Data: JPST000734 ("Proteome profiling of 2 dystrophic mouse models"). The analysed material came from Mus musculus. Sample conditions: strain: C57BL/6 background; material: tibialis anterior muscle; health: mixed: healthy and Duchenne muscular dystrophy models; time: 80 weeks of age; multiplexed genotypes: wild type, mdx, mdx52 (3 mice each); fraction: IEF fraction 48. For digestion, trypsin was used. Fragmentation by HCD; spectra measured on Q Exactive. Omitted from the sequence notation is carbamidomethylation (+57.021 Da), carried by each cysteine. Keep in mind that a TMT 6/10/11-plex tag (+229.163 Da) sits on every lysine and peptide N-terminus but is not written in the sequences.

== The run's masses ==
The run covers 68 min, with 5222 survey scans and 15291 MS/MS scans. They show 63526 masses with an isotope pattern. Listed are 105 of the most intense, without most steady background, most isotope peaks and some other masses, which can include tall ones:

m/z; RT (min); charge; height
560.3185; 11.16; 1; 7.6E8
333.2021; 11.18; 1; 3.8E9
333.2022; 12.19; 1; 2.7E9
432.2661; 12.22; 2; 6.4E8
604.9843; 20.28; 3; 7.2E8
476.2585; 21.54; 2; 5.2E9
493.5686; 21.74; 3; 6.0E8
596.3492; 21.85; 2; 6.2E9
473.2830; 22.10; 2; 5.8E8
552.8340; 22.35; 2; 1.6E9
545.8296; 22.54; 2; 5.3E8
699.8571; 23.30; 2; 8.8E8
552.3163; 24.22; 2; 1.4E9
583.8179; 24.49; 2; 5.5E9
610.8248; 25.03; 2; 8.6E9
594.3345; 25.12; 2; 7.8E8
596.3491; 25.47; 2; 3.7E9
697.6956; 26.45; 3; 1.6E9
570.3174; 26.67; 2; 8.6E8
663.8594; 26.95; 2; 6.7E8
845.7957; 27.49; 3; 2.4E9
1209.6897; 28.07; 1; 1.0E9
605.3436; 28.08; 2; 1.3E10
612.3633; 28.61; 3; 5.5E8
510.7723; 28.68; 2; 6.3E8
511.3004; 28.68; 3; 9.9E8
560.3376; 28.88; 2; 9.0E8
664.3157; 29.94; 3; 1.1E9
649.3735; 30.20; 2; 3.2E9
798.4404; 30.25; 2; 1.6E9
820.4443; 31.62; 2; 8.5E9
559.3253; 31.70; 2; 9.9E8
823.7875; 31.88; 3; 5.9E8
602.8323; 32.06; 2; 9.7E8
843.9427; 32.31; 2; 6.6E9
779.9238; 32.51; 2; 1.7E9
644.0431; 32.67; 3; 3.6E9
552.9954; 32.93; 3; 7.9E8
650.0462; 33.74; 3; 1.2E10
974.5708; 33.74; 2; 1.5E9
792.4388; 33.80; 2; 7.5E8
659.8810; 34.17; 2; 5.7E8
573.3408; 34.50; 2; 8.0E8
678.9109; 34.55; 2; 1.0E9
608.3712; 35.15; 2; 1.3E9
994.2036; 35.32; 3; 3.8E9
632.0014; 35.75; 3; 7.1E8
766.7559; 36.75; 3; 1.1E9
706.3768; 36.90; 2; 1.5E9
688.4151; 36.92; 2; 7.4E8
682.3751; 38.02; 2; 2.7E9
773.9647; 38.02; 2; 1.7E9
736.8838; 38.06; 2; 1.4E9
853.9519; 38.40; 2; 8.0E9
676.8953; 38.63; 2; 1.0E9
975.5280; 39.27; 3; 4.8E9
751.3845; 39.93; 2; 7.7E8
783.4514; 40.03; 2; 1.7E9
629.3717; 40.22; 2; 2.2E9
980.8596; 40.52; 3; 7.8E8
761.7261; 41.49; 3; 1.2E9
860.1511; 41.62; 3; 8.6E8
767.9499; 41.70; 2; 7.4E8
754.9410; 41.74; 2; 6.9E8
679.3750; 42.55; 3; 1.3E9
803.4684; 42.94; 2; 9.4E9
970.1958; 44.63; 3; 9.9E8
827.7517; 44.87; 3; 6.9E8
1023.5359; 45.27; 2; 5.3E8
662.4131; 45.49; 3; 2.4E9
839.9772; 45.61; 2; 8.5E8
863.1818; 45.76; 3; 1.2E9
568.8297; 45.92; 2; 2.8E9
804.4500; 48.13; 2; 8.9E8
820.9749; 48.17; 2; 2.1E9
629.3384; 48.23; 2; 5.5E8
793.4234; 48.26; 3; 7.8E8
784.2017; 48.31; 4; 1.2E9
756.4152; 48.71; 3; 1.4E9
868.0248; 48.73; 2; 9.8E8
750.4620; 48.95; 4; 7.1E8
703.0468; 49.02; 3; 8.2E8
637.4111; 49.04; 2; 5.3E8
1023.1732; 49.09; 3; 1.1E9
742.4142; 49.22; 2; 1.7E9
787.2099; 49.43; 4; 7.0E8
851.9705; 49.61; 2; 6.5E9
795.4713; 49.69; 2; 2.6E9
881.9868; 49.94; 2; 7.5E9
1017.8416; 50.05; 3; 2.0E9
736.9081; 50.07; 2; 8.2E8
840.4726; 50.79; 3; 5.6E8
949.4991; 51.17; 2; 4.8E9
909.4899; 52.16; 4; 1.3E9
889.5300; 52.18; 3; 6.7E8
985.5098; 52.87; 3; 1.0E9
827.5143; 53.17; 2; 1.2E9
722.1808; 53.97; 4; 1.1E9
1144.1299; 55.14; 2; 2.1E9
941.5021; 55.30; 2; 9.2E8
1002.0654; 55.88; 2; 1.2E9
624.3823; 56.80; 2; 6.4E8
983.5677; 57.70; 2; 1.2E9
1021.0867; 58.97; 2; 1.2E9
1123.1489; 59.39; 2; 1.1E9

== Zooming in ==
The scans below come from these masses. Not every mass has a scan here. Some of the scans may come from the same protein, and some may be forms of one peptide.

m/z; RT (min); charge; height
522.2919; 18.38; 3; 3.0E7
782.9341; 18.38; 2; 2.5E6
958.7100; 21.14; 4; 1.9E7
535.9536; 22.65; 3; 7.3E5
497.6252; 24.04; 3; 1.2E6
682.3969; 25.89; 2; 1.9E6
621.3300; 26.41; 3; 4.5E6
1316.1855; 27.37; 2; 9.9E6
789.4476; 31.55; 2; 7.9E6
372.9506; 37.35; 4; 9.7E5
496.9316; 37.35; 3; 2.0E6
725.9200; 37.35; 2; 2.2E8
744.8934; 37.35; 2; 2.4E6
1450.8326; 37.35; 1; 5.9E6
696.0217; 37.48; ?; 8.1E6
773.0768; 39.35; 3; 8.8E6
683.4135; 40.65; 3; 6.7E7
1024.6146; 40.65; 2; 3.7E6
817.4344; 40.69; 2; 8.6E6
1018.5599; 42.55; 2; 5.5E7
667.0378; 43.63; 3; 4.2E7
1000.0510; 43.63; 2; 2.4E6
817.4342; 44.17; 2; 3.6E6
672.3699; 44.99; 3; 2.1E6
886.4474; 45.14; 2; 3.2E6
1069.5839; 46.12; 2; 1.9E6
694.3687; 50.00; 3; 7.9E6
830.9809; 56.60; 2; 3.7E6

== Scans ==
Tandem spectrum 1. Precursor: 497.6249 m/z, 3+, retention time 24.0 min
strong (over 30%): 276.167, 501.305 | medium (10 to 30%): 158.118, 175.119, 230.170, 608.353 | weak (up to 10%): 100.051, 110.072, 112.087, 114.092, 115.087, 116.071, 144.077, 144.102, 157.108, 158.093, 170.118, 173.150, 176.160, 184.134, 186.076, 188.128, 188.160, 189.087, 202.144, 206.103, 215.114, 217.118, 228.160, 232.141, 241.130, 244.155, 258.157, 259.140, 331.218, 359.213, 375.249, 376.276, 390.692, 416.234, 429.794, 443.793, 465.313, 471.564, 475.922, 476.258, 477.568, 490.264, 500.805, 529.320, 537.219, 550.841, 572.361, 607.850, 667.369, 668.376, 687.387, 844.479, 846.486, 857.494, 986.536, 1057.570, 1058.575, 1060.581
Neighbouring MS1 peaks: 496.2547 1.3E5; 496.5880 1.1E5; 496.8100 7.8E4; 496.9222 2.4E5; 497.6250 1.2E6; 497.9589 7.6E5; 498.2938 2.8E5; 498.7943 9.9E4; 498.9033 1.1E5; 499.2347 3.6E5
Sequence: EGLKDVDTR, 99%
From: Iron-sulfur clusters transporter ABCB7, mitochondrial (Abcb7, Q61102)
Ion assignments:
imm. R-NH3	112.087
y1-H2O	157.108
y1-NH3	158.093
y1	175.119
tag ion	230.170
y2-H2O	258.157
y2-NH3	259.140
y2	276.167
a1	331.218
b1	359.213
b2	416.234
b4 2+	443.793
y4	490.264
b5 2+	501.305
b3	529.320
b6 2+	550.841
internal-KDV	572.361
b7 2+	608.353
internal-KDVD	687.387

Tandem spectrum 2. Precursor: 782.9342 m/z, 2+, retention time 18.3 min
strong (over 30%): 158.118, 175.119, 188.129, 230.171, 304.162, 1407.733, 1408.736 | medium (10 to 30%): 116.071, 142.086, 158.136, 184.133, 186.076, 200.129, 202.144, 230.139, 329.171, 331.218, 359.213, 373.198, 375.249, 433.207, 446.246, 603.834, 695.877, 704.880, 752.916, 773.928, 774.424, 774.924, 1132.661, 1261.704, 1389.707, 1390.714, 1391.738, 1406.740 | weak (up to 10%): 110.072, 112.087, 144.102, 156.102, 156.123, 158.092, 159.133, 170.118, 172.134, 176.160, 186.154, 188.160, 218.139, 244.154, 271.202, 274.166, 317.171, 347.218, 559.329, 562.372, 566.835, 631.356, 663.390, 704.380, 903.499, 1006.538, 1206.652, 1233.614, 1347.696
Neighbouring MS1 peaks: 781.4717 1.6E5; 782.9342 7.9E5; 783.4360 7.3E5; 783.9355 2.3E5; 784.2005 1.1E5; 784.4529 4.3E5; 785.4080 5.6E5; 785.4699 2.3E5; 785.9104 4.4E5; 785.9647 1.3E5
Sequence: ESLSKEEER, 98%
From: Iron-sulfur clusters transporter ABCB7, mitochondrial (Abcb7, Q61102)
Ion assignments:
imm. R-NH3	112.087
y1-NH3	158.092
y1	175.119
tag ion	230.171
y2	304.162
a1	331.218
b1	359.213
y3	433.207
b2	446.246
b3	559.329
b6 2+	566.835
y8 2+	603.834
b7 2+	631.356
b8 2+	695.877
prec-H2O 2+	773.928
prec-NH3 2+	774.424
prec-NH3 2+ isotope	774.924
y6	1006.538
b6	1132.661
y8	1206.652
b7	1261.704

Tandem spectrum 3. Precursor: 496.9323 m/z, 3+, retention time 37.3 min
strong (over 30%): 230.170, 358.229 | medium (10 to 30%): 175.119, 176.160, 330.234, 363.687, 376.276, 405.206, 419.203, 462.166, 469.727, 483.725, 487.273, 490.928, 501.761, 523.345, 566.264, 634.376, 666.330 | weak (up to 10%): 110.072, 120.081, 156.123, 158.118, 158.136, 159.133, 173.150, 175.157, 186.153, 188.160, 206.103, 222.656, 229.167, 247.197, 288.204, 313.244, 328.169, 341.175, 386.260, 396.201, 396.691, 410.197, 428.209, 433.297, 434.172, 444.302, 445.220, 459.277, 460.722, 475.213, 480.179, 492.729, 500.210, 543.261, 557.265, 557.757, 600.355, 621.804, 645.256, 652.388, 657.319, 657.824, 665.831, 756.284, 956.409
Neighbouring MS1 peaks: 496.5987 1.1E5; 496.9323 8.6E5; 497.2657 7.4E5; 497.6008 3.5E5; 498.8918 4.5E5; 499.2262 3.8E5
Sequence: QEIAQEFK with a calcium ion in place of two protons (+37.947 Da) (unlocalised), 90%
From: Annexin A5 (Anxa5, P48036)
Ion assignments:
imm. F	120.081
tag ion	230.170
a1	330.234
b1	358.229
y1	376.276
y5 2+	445.220
a2	459.277
internal-IAQE(ca)	480.179
b2	487.273
prec-H2O 3+	490.928
y6 2+	501.761
y2	523.345
b3	600.355

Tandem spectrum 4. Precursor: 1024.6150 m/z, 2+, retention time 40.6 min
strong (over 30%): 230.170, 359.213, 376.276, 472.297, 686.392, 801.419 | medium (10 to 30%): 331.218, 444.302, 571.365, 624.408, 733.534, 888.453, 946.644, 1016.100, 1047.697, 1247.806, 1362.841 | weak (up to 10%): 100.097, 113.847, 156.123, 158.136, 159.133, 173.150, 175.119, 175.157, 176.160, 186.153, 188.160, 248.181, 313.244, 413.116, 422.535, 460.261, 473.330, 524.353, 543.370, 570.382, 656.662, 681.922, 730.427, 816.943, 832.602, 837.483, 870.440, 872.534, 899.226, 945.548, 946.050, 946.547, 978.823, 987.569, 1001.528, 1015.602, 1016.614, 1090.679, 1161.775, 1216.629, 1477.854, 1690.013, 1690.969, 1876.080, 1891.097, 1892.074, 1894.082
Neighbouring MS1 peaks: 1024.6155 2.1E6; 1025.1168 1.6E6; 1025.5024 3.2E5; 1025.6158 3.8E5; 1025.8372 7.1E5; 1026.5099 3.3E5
Sequence: ELVDDSITNVKK, 99%
From: Protein-L-isoaspartate(D-aspartate) O-methyltransferase (Pcmt1, P23506)
Ion assignments:
tag ion	230.170
a1	331.218
b1	359.213
y1	376.276
a2	444.302
b2	472.297
a3	543.370
b3	571.365
y7 2+	624.408
y8 2+	681.922
b4	686.392
y9-H2O 2+	730.427
y2	733.534
b5	801.419
y3	832.602
b6-H2O	870.440
b6	888.453
y4	946.644
b7	1001.528
prec-H2O 2+	1015.602
prec-NH3 2+	1016.100
y5	1047.697
b9	1216.629
y7	1247.806
y8	1362.841
y9	1477.854
y11	1690.013

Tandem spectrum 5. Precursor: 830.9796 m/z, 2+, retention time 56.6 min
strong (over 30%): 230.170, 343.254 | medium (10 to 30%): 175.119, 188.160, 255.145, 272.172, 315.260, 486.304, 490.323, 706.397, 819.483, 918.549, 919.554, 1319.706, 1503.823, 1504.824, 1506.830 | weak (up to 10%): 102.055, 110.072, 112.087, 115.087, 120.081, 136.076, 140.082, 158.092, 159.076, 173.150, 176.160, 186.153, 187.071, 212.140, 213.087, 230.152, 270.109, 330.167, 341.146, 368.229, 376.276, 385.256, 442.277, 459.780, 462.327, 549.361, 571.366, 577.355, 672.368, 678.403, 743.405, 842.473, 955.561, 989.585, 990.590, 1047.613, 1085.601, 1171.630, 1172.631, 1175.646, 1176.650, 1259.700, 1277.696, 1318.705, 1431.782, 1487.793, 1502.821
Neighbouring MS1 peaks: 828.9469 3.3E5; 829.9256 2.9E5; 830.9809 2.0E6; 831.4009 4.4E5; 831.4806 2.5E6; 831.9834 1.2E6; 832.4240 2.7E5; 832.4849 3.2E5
Sequence: LFSELVAGETLPR, 99%
From: Centrosomal protein of 68 kDa (Cep68, Q8C0D9)
Ion assignments:
imm. E	102.055
imm. R-NH3	112.087
imm. F	120.081
y1-NH3	158.092
internal-GE-CO	159.076
y1	175.119
internal-GE	187.071
tag ion	230.170
y2-NH3	255.145
y2	272.172
a1	315.260
internal-SEL	330.167
b1	343.254
y3-NH3	368.229
y3	385.256
a2	462.327
y4	486.304
b2	490.323
a3	549.361
b3	577.355
y6	672.368
a4	678.403
b4	706.397
y7	743.405
b5	819.483
y8	842.473
b6	918.549
b6 isotope	919.554
y9	955.561
b7	989.585
b7 isotope	990.590
y11	1171.630
b9	1175.646
b9 isotope	1176.650
y12	1318.705
y12 isotope	1319.706

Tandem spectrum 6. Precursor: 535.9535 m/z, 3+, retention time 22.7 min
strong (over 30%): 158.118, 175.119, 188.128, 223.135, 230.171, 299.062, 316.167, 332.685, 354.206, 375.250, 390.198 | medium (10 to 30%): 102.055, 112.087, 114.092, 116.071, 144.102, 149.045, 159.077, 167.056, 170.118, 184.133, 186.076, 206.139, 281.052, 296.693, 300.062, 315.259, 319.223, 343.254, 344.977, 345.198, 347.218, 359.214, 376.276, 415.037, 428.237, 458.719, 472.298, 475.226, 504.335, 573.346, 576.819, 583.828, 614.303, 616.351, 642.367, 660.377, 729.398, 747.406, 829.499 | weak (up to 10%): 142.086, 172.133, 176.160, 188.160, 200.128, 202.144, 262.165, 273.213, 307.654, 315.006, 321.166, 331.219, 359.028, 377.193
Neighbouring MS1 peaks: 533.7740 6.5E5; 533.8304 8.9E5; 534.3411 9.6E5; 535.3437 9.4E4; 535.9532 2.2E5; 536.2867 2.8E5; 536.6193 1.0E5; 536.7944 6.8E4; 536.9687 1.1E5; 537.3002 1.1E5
Sequence: IETSSLDGENRR, 99%
From: Nidogen-2 (Nid2, O88322)
Ion assignments:
imm. E	102.055
imm. R-NH3	112.087
y1	175.119
y3 2+	223.135
tag ion	230.171
y5-NH3 2+	307.654
a1	315.259
y5 2+	316.167
y2	331.219
b1	343.254
y3-NH3	428.237
b2	472.298
b3	573.346
y5-NH3	614.303
b4-H2O	642.367
b4	660.377
b5-H2O	729.398
b5	747.406

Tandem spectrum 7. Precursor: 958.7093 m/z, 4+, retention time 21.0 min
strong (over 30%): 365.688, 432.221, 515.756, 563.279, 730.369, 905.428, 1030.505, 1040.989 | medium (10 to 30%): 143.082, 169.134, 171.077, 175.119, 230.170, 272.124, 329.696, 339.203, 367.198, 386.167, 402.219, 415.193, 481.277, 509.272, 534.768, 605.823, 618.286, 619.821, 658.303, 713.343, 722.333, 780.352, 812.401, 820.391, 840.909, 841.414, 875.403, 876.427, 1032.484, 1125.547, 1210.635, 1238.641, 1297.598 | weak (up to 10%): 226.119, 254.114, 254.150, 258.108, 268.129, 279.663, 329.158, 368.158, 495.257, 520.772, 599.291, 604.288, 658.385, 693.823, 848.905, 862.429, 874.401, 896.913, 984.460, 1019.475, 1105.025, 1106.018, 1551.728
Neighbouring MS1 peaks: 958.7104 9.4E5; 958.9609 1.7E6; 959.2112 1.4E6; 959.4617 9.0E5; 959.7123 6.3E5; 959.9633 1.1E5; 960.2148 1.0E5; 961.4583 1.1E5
Sequence: GDRGDP(ox)GPAGLP(ox)GSQGAP(ox)GTP(ox)GPVGAP(ox)GDAGQRGEP(ox)GSR, 65%
From: Collagen alpha-2(V) chain (Col5a2, Q3U962), if the peptide is right
Ion assignments:
internal-P(ox)G-CO	143.082
internal-P(ox)G	171.077
y1	175.119
internal-GPA	226.119
tag ion	230.170
internal-P(ox)GT-H2O	254.114
internal-GPV	254.150
internal-P(ox)GS	258.108
internal-P(ox)GP	268.129
internal-P(ox)GT	272.124
b3 2+	279.663
internal-DRG	329.158
internal-PAGL	339.203
b5 2+	365.688
internal-P(ox)GPV	367.198
internal-P(ox)GSQ	386.167
b2	402.219
y4-NH3	415.193
y4	432.221
internal-P(ox)GPVGA	495.257
internal-P(ox)GPAGL	509.272
y10 2+	515.756
b9 2+	534.768
b10 2+	563.279
y6	618.286
b11 2+	619.821
y13 2+	658.303
y14 2+	693.823
b5-NH3	713.343
y15 2+	722.333
b5	730.369
b15 2+	812.401
y17 2+	820.391
b16 2+	840.909
b16 2+ isotope	841.414
y18 2+	848.905
b17 2+	876.427
y19-NH3 2+	896.913
y19 2+	905.428
y21 2+	984.460
y10	1030.505
y22 2+	1040.989
y24 2+	1105.025
b10	1125.547
a11	1210.635
b11	1238.641
y28 2+	1297.598
y34 2+	1551.728

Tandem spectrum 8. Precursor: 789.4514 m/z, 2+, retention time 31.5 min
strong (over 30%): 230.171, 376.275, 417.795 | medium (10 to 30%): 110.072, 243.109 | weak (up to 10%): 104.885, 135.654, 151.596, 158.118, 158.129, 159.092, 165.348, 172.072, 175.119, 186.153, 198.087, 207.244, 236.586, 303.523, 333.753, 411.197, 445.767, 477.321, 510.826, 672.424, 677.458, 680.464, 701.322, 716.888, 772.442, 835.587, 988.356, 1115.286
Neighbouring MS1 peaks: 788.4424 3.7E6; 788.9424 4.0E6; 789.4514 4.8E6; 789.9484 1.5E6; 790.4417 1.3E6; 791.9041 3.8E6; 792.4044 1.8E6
Sequence: none found

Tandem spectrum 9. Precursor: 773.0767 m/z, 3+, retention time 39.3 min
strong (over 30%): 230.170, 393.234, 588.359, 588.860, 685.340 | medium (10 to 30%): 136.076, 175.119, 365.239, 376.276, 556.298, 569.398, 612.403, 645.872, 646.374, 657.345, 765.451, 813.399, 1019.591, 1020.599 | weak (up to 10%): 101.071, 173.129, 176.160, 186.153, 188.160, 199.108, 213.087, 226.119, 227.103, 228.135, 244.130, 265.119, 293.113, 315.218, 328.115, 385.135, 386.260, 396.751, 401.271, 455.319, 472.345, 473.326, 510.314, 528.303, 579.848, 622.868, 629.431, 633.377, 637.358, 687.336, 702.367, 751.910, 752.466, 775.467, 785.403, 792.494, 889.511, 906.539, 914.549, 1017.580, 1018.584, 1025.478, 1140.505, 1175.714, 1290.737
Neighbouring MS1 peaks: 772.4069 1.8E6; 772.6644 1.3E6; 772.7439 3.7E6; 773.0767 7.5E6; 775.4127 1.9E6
Sequence: YYEQPDN(deam)GVLNYPKR as its M+2 isotope, 90%
From: Sodium/potassium-transporting ATPase subunit beta-2 (Atp1b2, P14231)
Ion assignments:
imm. Q	101.071
imm. Y	136.076
y1	175.119
internal-PD	213.087
internal-QP	226.119
internal-LN	228.135
tag ion	230.170
internal-YE-CO	265.119
internal-YE	293.113
y3 2+	315.218
internal-PDN(deam)	328.115
a1	365.239
internal-PDN(deam)G	385.135
b1	393.234
y4 2+	396.751
internal-PK	455.319
y6 2+	510.314
a2	528.303
b2	556.298
y8-NH3 2+	579.848
y8 2+	588.359
y8 2+ isotope	588.860
y3-NH3	612.403
y3	629.431
y9-NH3 2+	637.358
y9 2+	645.872
y9 2+ isotope	646.374
a3	657.345
b3	685.340
y11 2+	751.910
y4-NH3	775.467
a4	785.403
y4	792.494
b4	813.399
y5-NH3	889.511
y5	906.539
b6	1025.478
b7	1140.505
y8	1175.714
y9	1290.737

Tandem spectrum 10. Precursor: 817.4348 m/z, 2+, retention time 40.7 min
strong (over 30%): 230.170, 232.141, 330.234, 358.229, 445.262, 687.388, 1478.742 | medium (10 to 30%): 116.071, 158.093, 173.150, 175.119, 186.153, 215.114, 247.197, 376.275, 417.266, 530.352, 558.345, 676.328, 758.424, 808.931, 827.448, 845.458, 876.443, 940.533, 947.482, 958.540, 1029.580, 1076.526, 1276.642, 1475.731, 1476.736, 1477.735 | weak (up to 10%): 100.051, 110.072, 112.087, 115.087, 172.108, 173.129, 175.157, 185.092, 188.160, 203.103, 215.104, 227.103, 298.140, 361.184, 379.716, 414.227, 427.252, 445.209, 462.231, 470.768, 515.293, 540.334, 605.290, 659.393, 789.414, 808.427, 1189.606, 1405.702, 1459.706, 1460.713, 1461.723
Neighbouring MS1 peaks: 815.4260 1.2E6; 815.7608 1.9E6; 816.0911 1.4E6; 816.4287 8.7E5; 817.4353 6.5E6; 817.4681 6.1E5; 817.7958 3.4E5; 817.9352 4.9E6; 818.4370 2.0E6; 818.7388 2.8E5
Sequence: QSLEASLAE(me)TEGR, 90%
From: Keratin, type I cytoskeletal 10 (KRT10, P13645, Homo sapiens) (or a close relative), a common contaminant
Ion assignments:
imm. R-NH3	112.087
y1-NH3	158.093
y1	175.119
internal-AE(me)	215.104
y2-NH3	215.114
tag ion	230.170
y2	232.141
a1	330.234
b1	358.229
y3	361.184
a2	417.266
b2-H2O	427.252
y4-NH3	445.209
b2	445.262
y4	462.231
a3	530.352
b3-H2O	540.334
b3	558.345
y5	605.290
a4	659.393
y6	676.328
b4	687.388
b5	758.424
y7	789.414
prec-H2O 2+	808.427
prec-H2O 2+ isotope	808.931
b6-H2O	827.448
b6	845.458
y8	876.443
b7-H2O	940.533
y9	947.482
b7	958.540
b8	1029.580
y10	1076.526
y11	1189.606
y12	1276.642

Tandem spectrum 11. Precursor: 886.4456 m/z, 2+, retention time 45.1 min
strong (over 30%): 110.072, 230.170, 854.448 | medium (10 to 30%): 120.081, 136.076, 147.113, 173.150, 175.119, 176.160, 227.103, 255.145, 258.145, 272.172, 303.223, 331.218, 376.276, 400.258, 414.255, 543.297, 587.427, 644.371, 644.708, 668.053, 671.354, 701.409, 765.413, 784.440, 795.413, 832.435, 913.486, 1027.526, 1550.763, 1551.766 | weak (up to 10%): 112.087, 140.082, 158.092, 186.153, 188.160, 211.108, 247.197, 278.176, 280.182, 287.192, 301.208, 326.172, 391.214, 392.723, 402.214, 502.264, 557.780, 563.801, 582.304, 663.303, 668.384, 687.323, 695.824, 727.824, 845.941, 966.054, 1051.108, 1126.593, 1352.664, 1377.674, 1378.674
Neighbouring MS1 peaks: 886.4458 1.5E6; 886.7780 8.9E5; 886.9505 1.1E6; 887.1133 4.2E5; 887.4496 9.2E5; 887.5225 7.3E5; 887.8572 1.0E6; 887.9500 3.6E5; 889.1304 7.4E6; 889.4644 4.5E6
Sequence: TM(ox)EQLENVYFPR, 90%
From: Exocyst complex component 6 (Exoc6, Q8R313)
Ion assignments:
imm. R-NH3	112.087
imm. F	120.081
imm. Y	136.076
y1-NH3	158.092
y1	175.119
tag ion	230.170
y2-NH3	255.145
y2	272.172
a1	303.223
b1	331.218
y3-NH3	402.214
b2-CH4SO	414.255
b3-CH4SO	543.297
y4	582.304
b4-CH4SO	671.354
b5-CH4SO	784.440
y6	795.413
prec-CH4SO 2+	854.448
b6-CH4SO	913.486
b7-CH4SO	1027.526
b8-CH4SO	1126.593
y11-CH4SO	1377.674
y11-CH4SO isotope	1378.674

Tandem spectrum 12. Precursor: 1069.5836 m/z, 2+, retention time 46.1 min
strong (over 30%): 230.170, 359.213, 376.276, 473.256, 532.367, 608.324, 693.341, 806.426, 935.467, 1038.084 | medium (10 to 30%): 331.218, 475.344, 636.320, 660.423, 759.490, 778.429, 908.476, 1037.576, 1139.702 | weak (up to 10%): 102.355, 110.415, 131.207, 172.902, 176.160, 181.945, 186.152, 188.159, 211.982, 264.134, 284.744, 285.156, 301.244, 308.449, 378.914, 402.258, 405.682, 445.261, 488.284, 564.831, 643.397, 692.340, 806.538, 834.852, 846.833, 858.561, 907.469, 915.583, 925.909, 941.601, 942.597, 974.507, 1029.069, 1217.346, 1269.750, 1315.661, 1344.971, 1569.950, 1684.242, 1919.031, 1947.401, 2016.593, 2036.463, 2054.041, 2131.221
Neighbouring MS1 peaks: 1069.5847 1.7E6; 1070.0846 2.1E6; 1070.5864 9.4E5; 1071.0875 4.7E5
Sequence: ENYGIEPTM(ox)VVQGVK, 99%
From: Ubiquitin-like modifier-activating enzyme 6 (Uba6, Q8C7R4)
Ion assignments:
tag ion	230.170
internal-VQG	285.156
a1	331.218
b1	359.213
y1	376.276
a2	445.261
b2	473.256
y2	475.344
y3	532.367
a3	608.324
b3	636.320
y4-NH3	643.397
y4	660.423
b4	693.341
y5	759.490
a5	778.429
b5	806.426
y6	858.561
a6	907.469
b6	935.467
y7-CH4SO	941.601
y7-CH4SO isotope	942.597
prec-CH4SO 2+	1037.576
y9-CH4SO	1139.702

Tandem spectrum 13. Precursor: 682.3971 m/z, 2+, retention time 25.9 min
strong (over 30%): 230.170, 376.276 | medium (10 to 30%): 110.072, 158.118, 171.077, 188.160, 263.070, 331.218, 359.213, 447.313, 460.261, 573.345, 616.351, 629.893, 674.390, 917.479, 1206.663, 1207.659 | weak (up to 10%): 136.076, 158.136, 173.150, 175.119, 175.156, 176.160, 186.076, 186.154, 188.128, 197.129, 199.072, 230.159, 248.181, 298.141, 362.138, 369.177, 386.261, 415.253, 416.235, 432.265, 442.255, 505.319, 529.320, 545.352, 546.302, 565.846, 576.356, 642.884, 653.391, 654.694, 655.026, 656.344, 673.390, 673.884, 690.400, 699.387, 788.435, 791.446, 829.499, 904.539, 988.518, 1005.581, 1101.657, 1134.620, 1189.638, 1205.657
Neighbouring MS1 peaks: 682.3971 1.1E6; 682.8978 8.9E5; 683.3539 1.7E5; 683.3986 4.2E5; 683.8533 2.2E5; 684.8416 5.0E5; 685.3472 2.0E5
Sequence: ETLTNEAK, 99%
From: Pericentrin (Pcnt, P48725)
Ion assignments:
tag ion	230.170
a1	331.218
b1	359.213
y1	376.276
a2	432.265
y2	447.313
b2	460.261
a3	545.352
b3	573.345
y3	576.356
prec-H2O 2+	673.390
prec-NH3 2+	673.884
b4	674.390
y4	690.400
b5	788.435
y5	791.446
y6	904.539
b6	917.479
b7	988.518
y7	1005.581

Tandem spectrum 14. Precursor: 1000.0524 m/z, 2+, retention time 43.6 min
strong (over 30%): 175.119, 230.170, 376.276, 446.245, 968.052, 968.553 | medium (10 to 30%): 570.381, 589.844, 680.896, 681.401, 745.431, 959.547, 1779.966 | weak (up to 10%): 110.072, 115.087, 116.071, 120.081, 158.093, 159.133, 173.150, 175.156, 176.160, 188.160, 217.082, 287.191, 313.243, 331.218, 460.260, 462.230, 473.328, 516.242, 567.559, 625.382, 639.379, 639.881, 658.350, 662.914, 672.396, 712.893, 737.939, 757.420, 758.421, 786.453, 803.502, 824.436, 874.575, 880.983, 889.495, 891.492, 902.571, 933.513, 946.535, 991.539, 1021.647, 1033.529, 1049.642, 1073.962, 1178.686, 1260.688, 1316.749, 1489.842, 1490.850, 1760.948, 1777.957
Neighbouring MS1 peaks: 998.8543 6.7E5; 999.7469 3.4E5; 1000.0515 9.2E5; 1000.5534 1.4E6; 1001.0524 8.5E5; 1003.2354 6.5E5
Sequence: TDKVFEVM(ox)LATDR, 99%
From: Protein-L-isoaspartate(D-aspartate) O-methyltransferase (Pcmt1, P23506)
Ion assignments:
imm. F	120.081
y1-NH3	158.093
y1	175.119
tag ion	230.170
b1	331.218
b2	446.245
y4	462.230
b6 2+	589.844
b7 2+	639.379
y6-CH4SO	658.350
b8 2+	712.893
y7-CH4SO	757.420
b3	803.502
a4	874.575
b4	902.571
prec-CH4SO 2+	968.052
prec-CH4SO 2+ isotope	968.553
prec-NH3 2+	991.539
a5	1021.647
y9-CH4SO	1033.529
b5	1049.642
b6	1178.686

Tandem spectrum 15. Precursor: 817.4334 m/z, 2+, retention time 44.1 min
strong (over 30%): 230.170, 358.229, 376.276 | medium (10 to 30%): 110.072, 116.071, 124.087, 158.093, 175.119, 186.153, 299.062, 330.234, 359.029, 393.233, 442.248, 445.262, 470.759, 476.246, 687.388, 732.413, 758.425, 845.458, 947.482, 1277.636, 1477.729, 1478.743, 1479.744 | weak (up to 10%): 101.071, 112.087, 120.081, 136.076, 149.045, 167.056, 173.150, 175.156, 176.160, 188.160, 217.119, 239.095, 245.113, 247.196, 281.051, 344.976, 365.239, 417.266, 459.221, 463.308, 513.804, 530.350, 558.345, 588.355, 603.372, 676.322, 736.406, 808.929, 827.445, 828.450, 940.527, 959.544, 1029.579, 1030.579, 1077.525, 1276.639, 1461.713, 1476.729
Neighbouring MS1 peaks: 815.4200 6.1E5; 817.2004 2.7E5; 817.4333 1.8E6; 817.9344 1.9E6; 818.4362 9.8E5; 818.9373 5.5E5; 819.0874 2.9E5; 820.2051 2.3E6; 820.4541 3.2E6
Same precursor as scan 10, but 3 min later. A modification may sit on another residue here, which would move the fragments between the two sites. The peaks in common include scan 10's b4, b5, b6, b8, y1, y6, y9 and y12.
Sequence: QSLEASLAETE(me)GR, 85%
From: Keratin, type I cytoskeletal 10 (KRT10, P13645, Homo sapiens) (or a close relative), a common contaminant
Ion assignments:
imm. Q	101.071
imm. R-NH3	112.087
y1-NH3	158.093
y1	175.119
tag ion	230.170
a1	330.234
b1	358.229
a2	417.266
b2	445.262
y4-NH3	459.221
y4	476.246
a3	530.350
b3	558.345
y6	676.322
b4	687.388
b5	758.425
b6-H2O	827.445
b6	845.458
b7-H2O	940.527
y9	947.482
b8	1029.579
b8 isotope	1030.579
y12	1276.639
y12 isotope	1277.636

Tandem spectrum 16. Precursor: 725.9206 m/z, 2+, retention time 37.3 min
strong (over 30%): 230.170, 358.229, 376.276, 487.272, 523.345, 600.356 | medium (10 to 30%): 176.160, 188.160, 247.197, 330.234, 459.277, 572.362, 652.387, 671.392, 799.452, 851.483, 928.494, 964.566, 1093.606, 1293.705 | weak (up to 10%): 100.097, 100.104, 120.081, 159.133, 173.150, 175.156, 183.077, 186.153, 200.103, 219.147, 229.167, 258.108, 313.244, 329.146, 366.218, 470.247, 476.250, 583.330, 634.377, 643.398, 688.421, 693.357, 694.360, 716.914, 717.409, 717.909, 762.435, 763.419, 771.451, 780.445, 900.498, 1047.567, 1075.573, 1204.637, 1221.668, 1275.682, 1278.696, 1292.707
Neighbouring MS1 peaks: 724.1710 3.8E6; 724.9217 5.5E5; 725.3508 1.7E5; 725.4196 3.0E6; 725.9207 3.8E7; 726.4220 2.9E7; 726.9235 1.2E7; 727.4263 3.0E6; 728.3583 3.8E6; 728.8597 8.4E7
Compared with scan 3, the neutral mass is about 37.95 Da lighter. The peaks in common include that scan's b1, b2, b3, y1 and y2.
Sequence: QEIAQEFK, 99%
From: Annexin A5 (Anxa5, P48036)
Ion assignments:
imm. F	120.081
internal-AQ	200.103
tag ion	230.170
internal-QE	258.108
internal-AQE	329.146
a1	330.234
b1	358.229
y1	376.276
a2	459.277
b2-NH3	470.247
b2	487.272
y2	523.345
a3	572.362
b3-NH3	583.330
b3	600.356
y3-H2O	634.377
a4	643.398
y3	652.387
b4	671.392
prec-H2O 2+	716.914
prec-NH3 2+	717.409
prec-NH3 2+ isotope	717.909
y4-H2O	762.435
y4-NH3	763.419
y4	780.445
b5	799.452
y5	851.483
a6	900.498
b6	928.494
y6	964.566
y7	1093.606

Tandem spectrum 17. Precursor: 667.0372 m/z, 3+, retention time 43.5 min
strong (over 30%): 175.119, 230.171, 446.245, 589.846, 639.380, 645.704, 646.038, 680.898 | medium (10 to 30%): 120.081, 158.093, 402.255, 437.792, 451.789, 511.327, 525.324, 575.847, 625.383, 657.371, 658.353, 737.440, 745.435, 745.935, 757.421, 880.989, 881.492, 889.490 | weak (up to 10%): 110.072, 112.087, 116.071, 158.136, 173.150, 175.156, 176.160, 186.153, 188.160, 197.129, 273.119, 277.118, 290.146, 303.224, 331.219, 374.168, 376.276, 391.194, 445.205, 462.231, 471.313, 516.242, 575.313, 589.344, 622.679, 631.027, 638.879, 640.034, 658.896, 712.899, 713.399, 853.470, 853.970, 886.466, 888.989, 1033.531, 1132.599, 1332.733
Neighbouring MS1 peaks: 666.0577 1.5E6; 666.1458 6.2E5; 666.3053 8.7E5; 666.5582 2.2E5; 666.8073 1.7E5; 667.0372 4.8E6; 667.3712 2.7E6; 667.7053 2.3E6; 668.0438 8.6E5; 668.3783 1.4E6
Same neutral mass as scan 14, at another charge and at about the same time. Shared peaks include that scan's b1, b2, b6 2+, b7 2+, b8 2+, y1 and y4.
Sequence: TDKVFEVM(ox)LATDR, 99%
From: Protein-L-isoaspartate(D-aspartate) O-methyltransferase (Pcmt1, P23506)
Ion assignments:
imm. R-NH3	112.087
imm. F	120.081
y1-NH3	158.093
y1	175.119
tag ion	230.171
y2-NH3	273.119
y2	290.146
a1	303.224
b1	331.219
y3-NH3	374.168
y3	391.194
b3 2+	402.255
y4-NH3	445.205
b2	446.245
b4 2+	451.789
y4	462.231
b5 2+	525.324
y5	575.313
b6 2+	589.846
b7 2+	639.380
prec-CH4SO 3+	645.704
prec-CH4SO 3+ isotope	646.038
y6-CH4SO	658.353
b8 2+	712.899
b8 2+ isotope	713.399
y7-CH4SO	757.421
y8-CH4SO	886.466
y9-CH4SO	1033.531
y10-CH4SO	1132.599

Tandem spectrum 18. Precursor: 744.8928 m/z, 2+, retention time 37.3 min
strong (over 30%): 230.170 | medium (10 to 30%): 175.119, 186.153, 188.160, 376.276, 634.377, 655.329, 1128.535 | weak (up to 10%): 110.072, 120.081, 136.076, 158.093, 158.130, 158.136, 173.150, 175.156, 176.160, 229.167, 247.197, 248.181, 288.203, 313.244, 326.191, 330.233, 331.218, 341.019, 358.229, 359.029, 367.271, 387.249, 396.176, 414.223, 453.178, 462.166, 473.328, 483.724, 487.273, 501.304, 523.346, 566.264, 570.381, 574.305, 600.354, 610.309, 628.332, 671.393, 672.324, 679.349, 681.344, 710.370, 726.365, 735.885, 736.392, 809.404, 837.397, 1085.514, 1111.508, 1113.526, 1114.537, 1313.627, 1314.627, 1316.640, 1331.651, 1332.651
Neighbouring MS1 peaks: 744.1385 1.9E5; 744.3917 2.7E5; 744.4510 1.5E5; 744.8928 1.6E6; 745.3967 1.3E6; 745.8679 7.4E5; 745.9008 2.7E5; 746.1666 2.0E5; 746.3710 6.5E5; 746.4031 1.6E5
Same neutral mass as scan 3, at another charge and at about the same time. Recurring here: scan 3's b1, b2, b3, y1 and y2.
Sequence: QEIAQEFK, carrying a calcium ion in place of two protons (+37.947 Da) at an undetermined site, 90%
From: Annexin A5 (Anxa5, P48036)
Ion assignments:
imm. F	120.081
tag ion	230.170
a1	330.233
b1	358.229
y1	376.276
b2	487.273
y2	523.346
b3	600.354
b4	671.393
y3-H2O	672.324
prec-H2O 2+	735.885
prec-H2O 2+ isotope	736.392
a7	1085.514
b7	1113.526
y7-NH3	1114.537

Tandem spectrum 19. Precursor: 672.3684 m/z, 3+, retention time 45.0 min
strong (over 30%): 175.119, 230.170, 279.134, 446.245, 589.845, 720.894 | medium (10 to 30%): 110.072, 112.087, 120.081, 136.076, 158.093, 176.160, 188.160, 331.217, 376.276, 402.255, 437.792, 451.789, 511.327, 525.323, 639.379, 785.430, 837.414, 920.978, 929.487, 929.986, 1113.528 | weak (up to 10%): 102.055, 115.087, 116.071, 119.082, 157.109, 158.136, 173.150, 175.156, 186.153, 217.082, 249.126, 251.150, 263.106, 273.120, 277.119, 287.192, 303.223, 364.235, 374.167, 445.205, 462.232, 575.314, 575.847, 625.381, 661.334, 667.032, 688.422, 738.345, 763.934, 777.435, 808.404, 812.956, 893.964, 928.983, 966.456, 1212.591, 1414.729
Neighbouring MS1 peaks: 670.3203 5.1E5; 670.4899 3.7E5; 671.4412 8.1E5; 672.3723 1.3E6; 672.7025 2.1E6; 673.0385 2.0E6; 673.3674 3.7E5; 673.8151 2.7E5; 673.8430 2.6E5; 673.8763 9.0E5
Compared with scan 14, this peptide measures about 15.99 Da heavier. Recurring here: that scan's b1, b2, b6 2+, b7 2+, y1 and y4. Moved by the same mass, divided by the ion's charge: scan 14's b8 2+ to 720.894.
Sequence: TDKVFEVM(diox)LATDR, 90%
From: Protein-L-isoaspartate(D-aspartate) O-methyltransferase (Pcmt1, P23506)
Ion assignments:
imm. E	102.055
imm. R-NH3	112.087
imm. F	120.081
y1-H2O	157.109
y1-NH3	158.093
y1	175.119
internal-TD	217.082
tag ion	230.170
internal-VM(diox)	263.106
y2-NH3	273.120
internal-FE	277.119
a1	303.223
b1	331.217
y3-NH3	374.167
b3 2+	402.255
y4-NH3	445.205
b2	446.245
b4 2+	451.789
y4	462.232
b5 2+	525.323
y5	575.314
b6 2+	589.845
b7 2+	639.379
b8 2+	720.894
y6	738.345
b9 2+	777.435
y11 2+	785.430
b10 2+	812.956
y7	837.414
y8	966.456
y9	1113.528
y10	1212.591

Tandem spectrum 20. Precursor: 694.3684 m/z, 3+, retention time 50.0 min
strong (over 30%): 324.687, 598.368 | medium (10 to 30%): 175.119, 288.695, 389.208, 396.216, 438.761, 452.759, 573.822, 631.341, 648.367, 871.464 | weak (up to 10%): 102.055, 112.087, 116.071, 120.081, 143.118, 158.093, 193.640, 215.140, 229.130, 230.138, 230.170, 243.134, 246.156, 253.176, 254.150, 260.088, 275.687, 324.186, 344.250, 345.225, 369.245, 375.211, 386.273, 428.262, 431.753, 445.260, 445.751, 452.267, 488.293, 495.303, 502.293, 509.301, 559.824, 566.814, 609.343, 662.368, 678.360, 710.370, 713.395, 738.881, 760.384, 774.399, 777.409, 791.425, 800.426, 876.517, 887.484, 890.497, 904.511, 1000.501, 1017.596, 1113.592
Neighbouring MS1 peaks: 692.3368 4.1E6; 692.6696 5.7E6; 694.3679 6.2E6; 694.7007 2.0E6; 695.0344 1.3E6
Sequence: RFDE(me)ILEASDGIM(ox)VAR, 90%
From: Pyruvate kinase PKM (Pkm, P52480)
Ion assignments:
imm. E	102.055
imm. R-NH3	112.087
imm. F	120.081
y1-NH3	158.093
y1	175.119
b1 2+	193.640
internal-LE-CO	215.140
y2-NH3	229.130
tag ion	230.170
internal-LE	243.134
y2	246.156
internal-SDG	260.088
b3 2+	324.687
y3	345.225
b1	386.273
b4 2+	396.216
y4-CH4SO	428.262
b5 2+	452.759
b6 2+	509.301
b7 2+	573.822
y6-CH4SO	598.368
b8 2+	609.343
b3-NH3	631.341
b3	648.367
y6	662.368
b10 2+	710.370
y7-CH4SO	713.395
b11 2+	738.881
b4-NH3	774.399
b4	791.425
y8-CH4SO	800.426
y9-CH4SO	871.464
a5	876.517
b5-NH3	887.484
b5	904.511
y10-CH4SO	1000.501
b6	1017.596
y11-CH4SO	1113.592

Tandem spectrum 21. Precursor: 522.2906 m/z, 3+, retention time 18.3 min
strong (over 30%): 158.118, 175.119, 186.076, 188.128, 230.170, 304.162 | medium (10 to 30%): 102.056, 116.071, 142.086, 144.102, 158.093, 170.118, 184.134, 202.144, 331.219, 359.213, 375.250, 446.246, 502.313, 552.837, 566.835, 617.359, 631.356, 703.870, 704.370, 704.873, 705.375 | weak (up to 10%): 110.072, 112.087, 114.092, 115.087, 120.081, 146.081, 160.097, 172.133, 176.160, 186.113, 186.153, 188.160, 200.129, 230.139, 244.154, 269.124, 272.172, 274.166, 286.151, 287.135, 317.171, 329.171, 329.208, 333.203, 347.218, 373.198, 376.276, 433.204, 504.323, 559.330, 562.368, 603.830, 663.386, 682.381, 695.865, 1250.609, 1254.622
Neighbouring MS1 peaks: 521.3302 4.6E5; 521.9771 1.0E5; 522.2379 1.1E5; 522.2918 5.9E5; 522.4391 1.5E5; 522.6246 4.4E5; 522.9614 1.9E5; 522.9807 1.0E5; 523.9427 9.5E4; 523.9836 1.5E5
Same neutral mass as scan 2, in a different charge state and at about the same time. The peaks in common include that scan's b2, b3, b6 2+, b7 2+, y1, y2, y3 and y8 2+.
Sequence: ESLSKEEER, 99%
From: Iron-sulfur clusters transporter ABCB7, mitochondrial (Abcb7, Q61102)
Ion assignments:
imm. E	102.056
imm. R-NH3	112.087
y1-NH3	158.093
y1	175.119
tag ion	230.170
y2-H2O	286.151
y2-NH3	287.135
y2	304.162
a1	331.219
b1	359.213
y3	433.204
b2	446.246
b5 2+	502.313
b3	559.330
b6 2+	566.835
y8 2+	603.830
b7 2+	631.356

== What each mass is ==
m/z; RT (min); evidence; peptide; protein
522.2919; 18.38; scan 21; ESLSKEEER; Abcb7
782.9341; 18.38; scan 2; ESLSKEEER; Abcb7
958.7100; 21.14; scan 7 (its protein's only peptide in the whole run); GDRGDP(ox)GPAGLP(ox)GSQGAP(ox)GTP(ox)GPVGAP(ox)GDAGQRGEP(ox)GSR (uncertain); Col5a2, if the peptide is right (rests on one peptide)
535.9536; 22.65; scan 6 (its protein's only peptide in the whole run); IETSSLDGENRR; Nid2 (rests on one peptide)
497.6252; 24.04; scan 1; EGLKDVDTR; Abcb7
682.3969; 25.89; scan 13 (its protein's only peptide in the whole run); ETLTNEAK; Pcnt (rests on one peptide)
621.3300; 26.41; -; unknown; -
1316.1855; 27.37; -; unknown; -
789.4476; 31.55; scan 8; unknown; -
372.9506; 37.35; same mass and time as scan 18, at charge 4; QEIAQEFK, carrying a calcium ion in place of two protons (+37.947 Da) at an undetermined site; Anxa5
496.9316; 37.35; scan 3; QEIAQEFK plus a calcium ion in place of two protons (+37.947 Da), site not determined; Anxa5
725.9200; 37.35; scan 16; QEIAQEFK; Anxa5
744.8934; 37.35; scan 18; QEIAQEFK plus a calcium ion in place of two protons (+37.947 Da), site not determined; Anxa5
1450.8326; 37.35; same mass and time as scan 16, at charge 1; QEIAQEFK; Anxa5
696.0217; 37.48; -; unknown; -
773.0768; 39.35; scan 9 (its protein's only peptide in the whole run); YYEQPDN(deam)GVLNYPKR as its M+2 isotope; Atp1b2 (rests on one peptide)
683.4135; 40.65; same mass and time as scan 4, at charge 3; ELVDDSITNVKK; Pcmt1
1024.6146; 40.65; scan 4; ELVDDSITNVKK; Pcmt1
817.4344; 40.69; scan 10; QSLEASLAE(me)TEGR; KRT10 of Homo sapiens (or a close relative), a contaminant
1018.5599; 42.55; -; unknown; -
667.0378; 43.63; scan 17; TDKVFEVM(ox)LATDR; Pcmt1
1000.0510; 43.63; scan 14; TDKVFEVM(ox)LATDR; Pcmt1
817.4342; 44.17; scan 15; QSLEASLAETE(me)GR; KRT10 of Homo sapiens (or a close relative), a contaminant
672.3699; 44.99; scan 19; TDKVFEVM(diox)LATDR; Pcmt1
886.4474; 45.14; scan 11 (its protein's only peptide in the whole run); TM(ox)EQLENVYFPR; Exoc6 (rests on one peptide)
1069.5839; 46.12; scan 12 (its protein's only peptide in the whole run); ENYGIEPTM(ox)VVQGVK; Uba6 (rests on one peptide)
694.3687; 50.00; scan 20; RFDE(me)ILEASDGIM(ox)VAR; Pkm
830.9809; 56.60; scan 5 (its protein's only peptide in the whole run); LFSELVAGETLPR; Cep68 (rests on one peptide)

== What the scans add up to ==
- Scans 1, 2 and 21: 2 peptides of Iron-sulfur clusters transporter ABCB7, mitochondrial (Abcb7, Q61102). These scans cover residues 110-118 and 725-733 of its 752 residues.
- Scans 4, 14, 17 and 19: 2 peptides of Protein-L-isoaspartate(D-aspartate) O-methyltransferase (Pcmt1, P23506). These scans cover residues 25-37 and 114-125 of its 227 residues.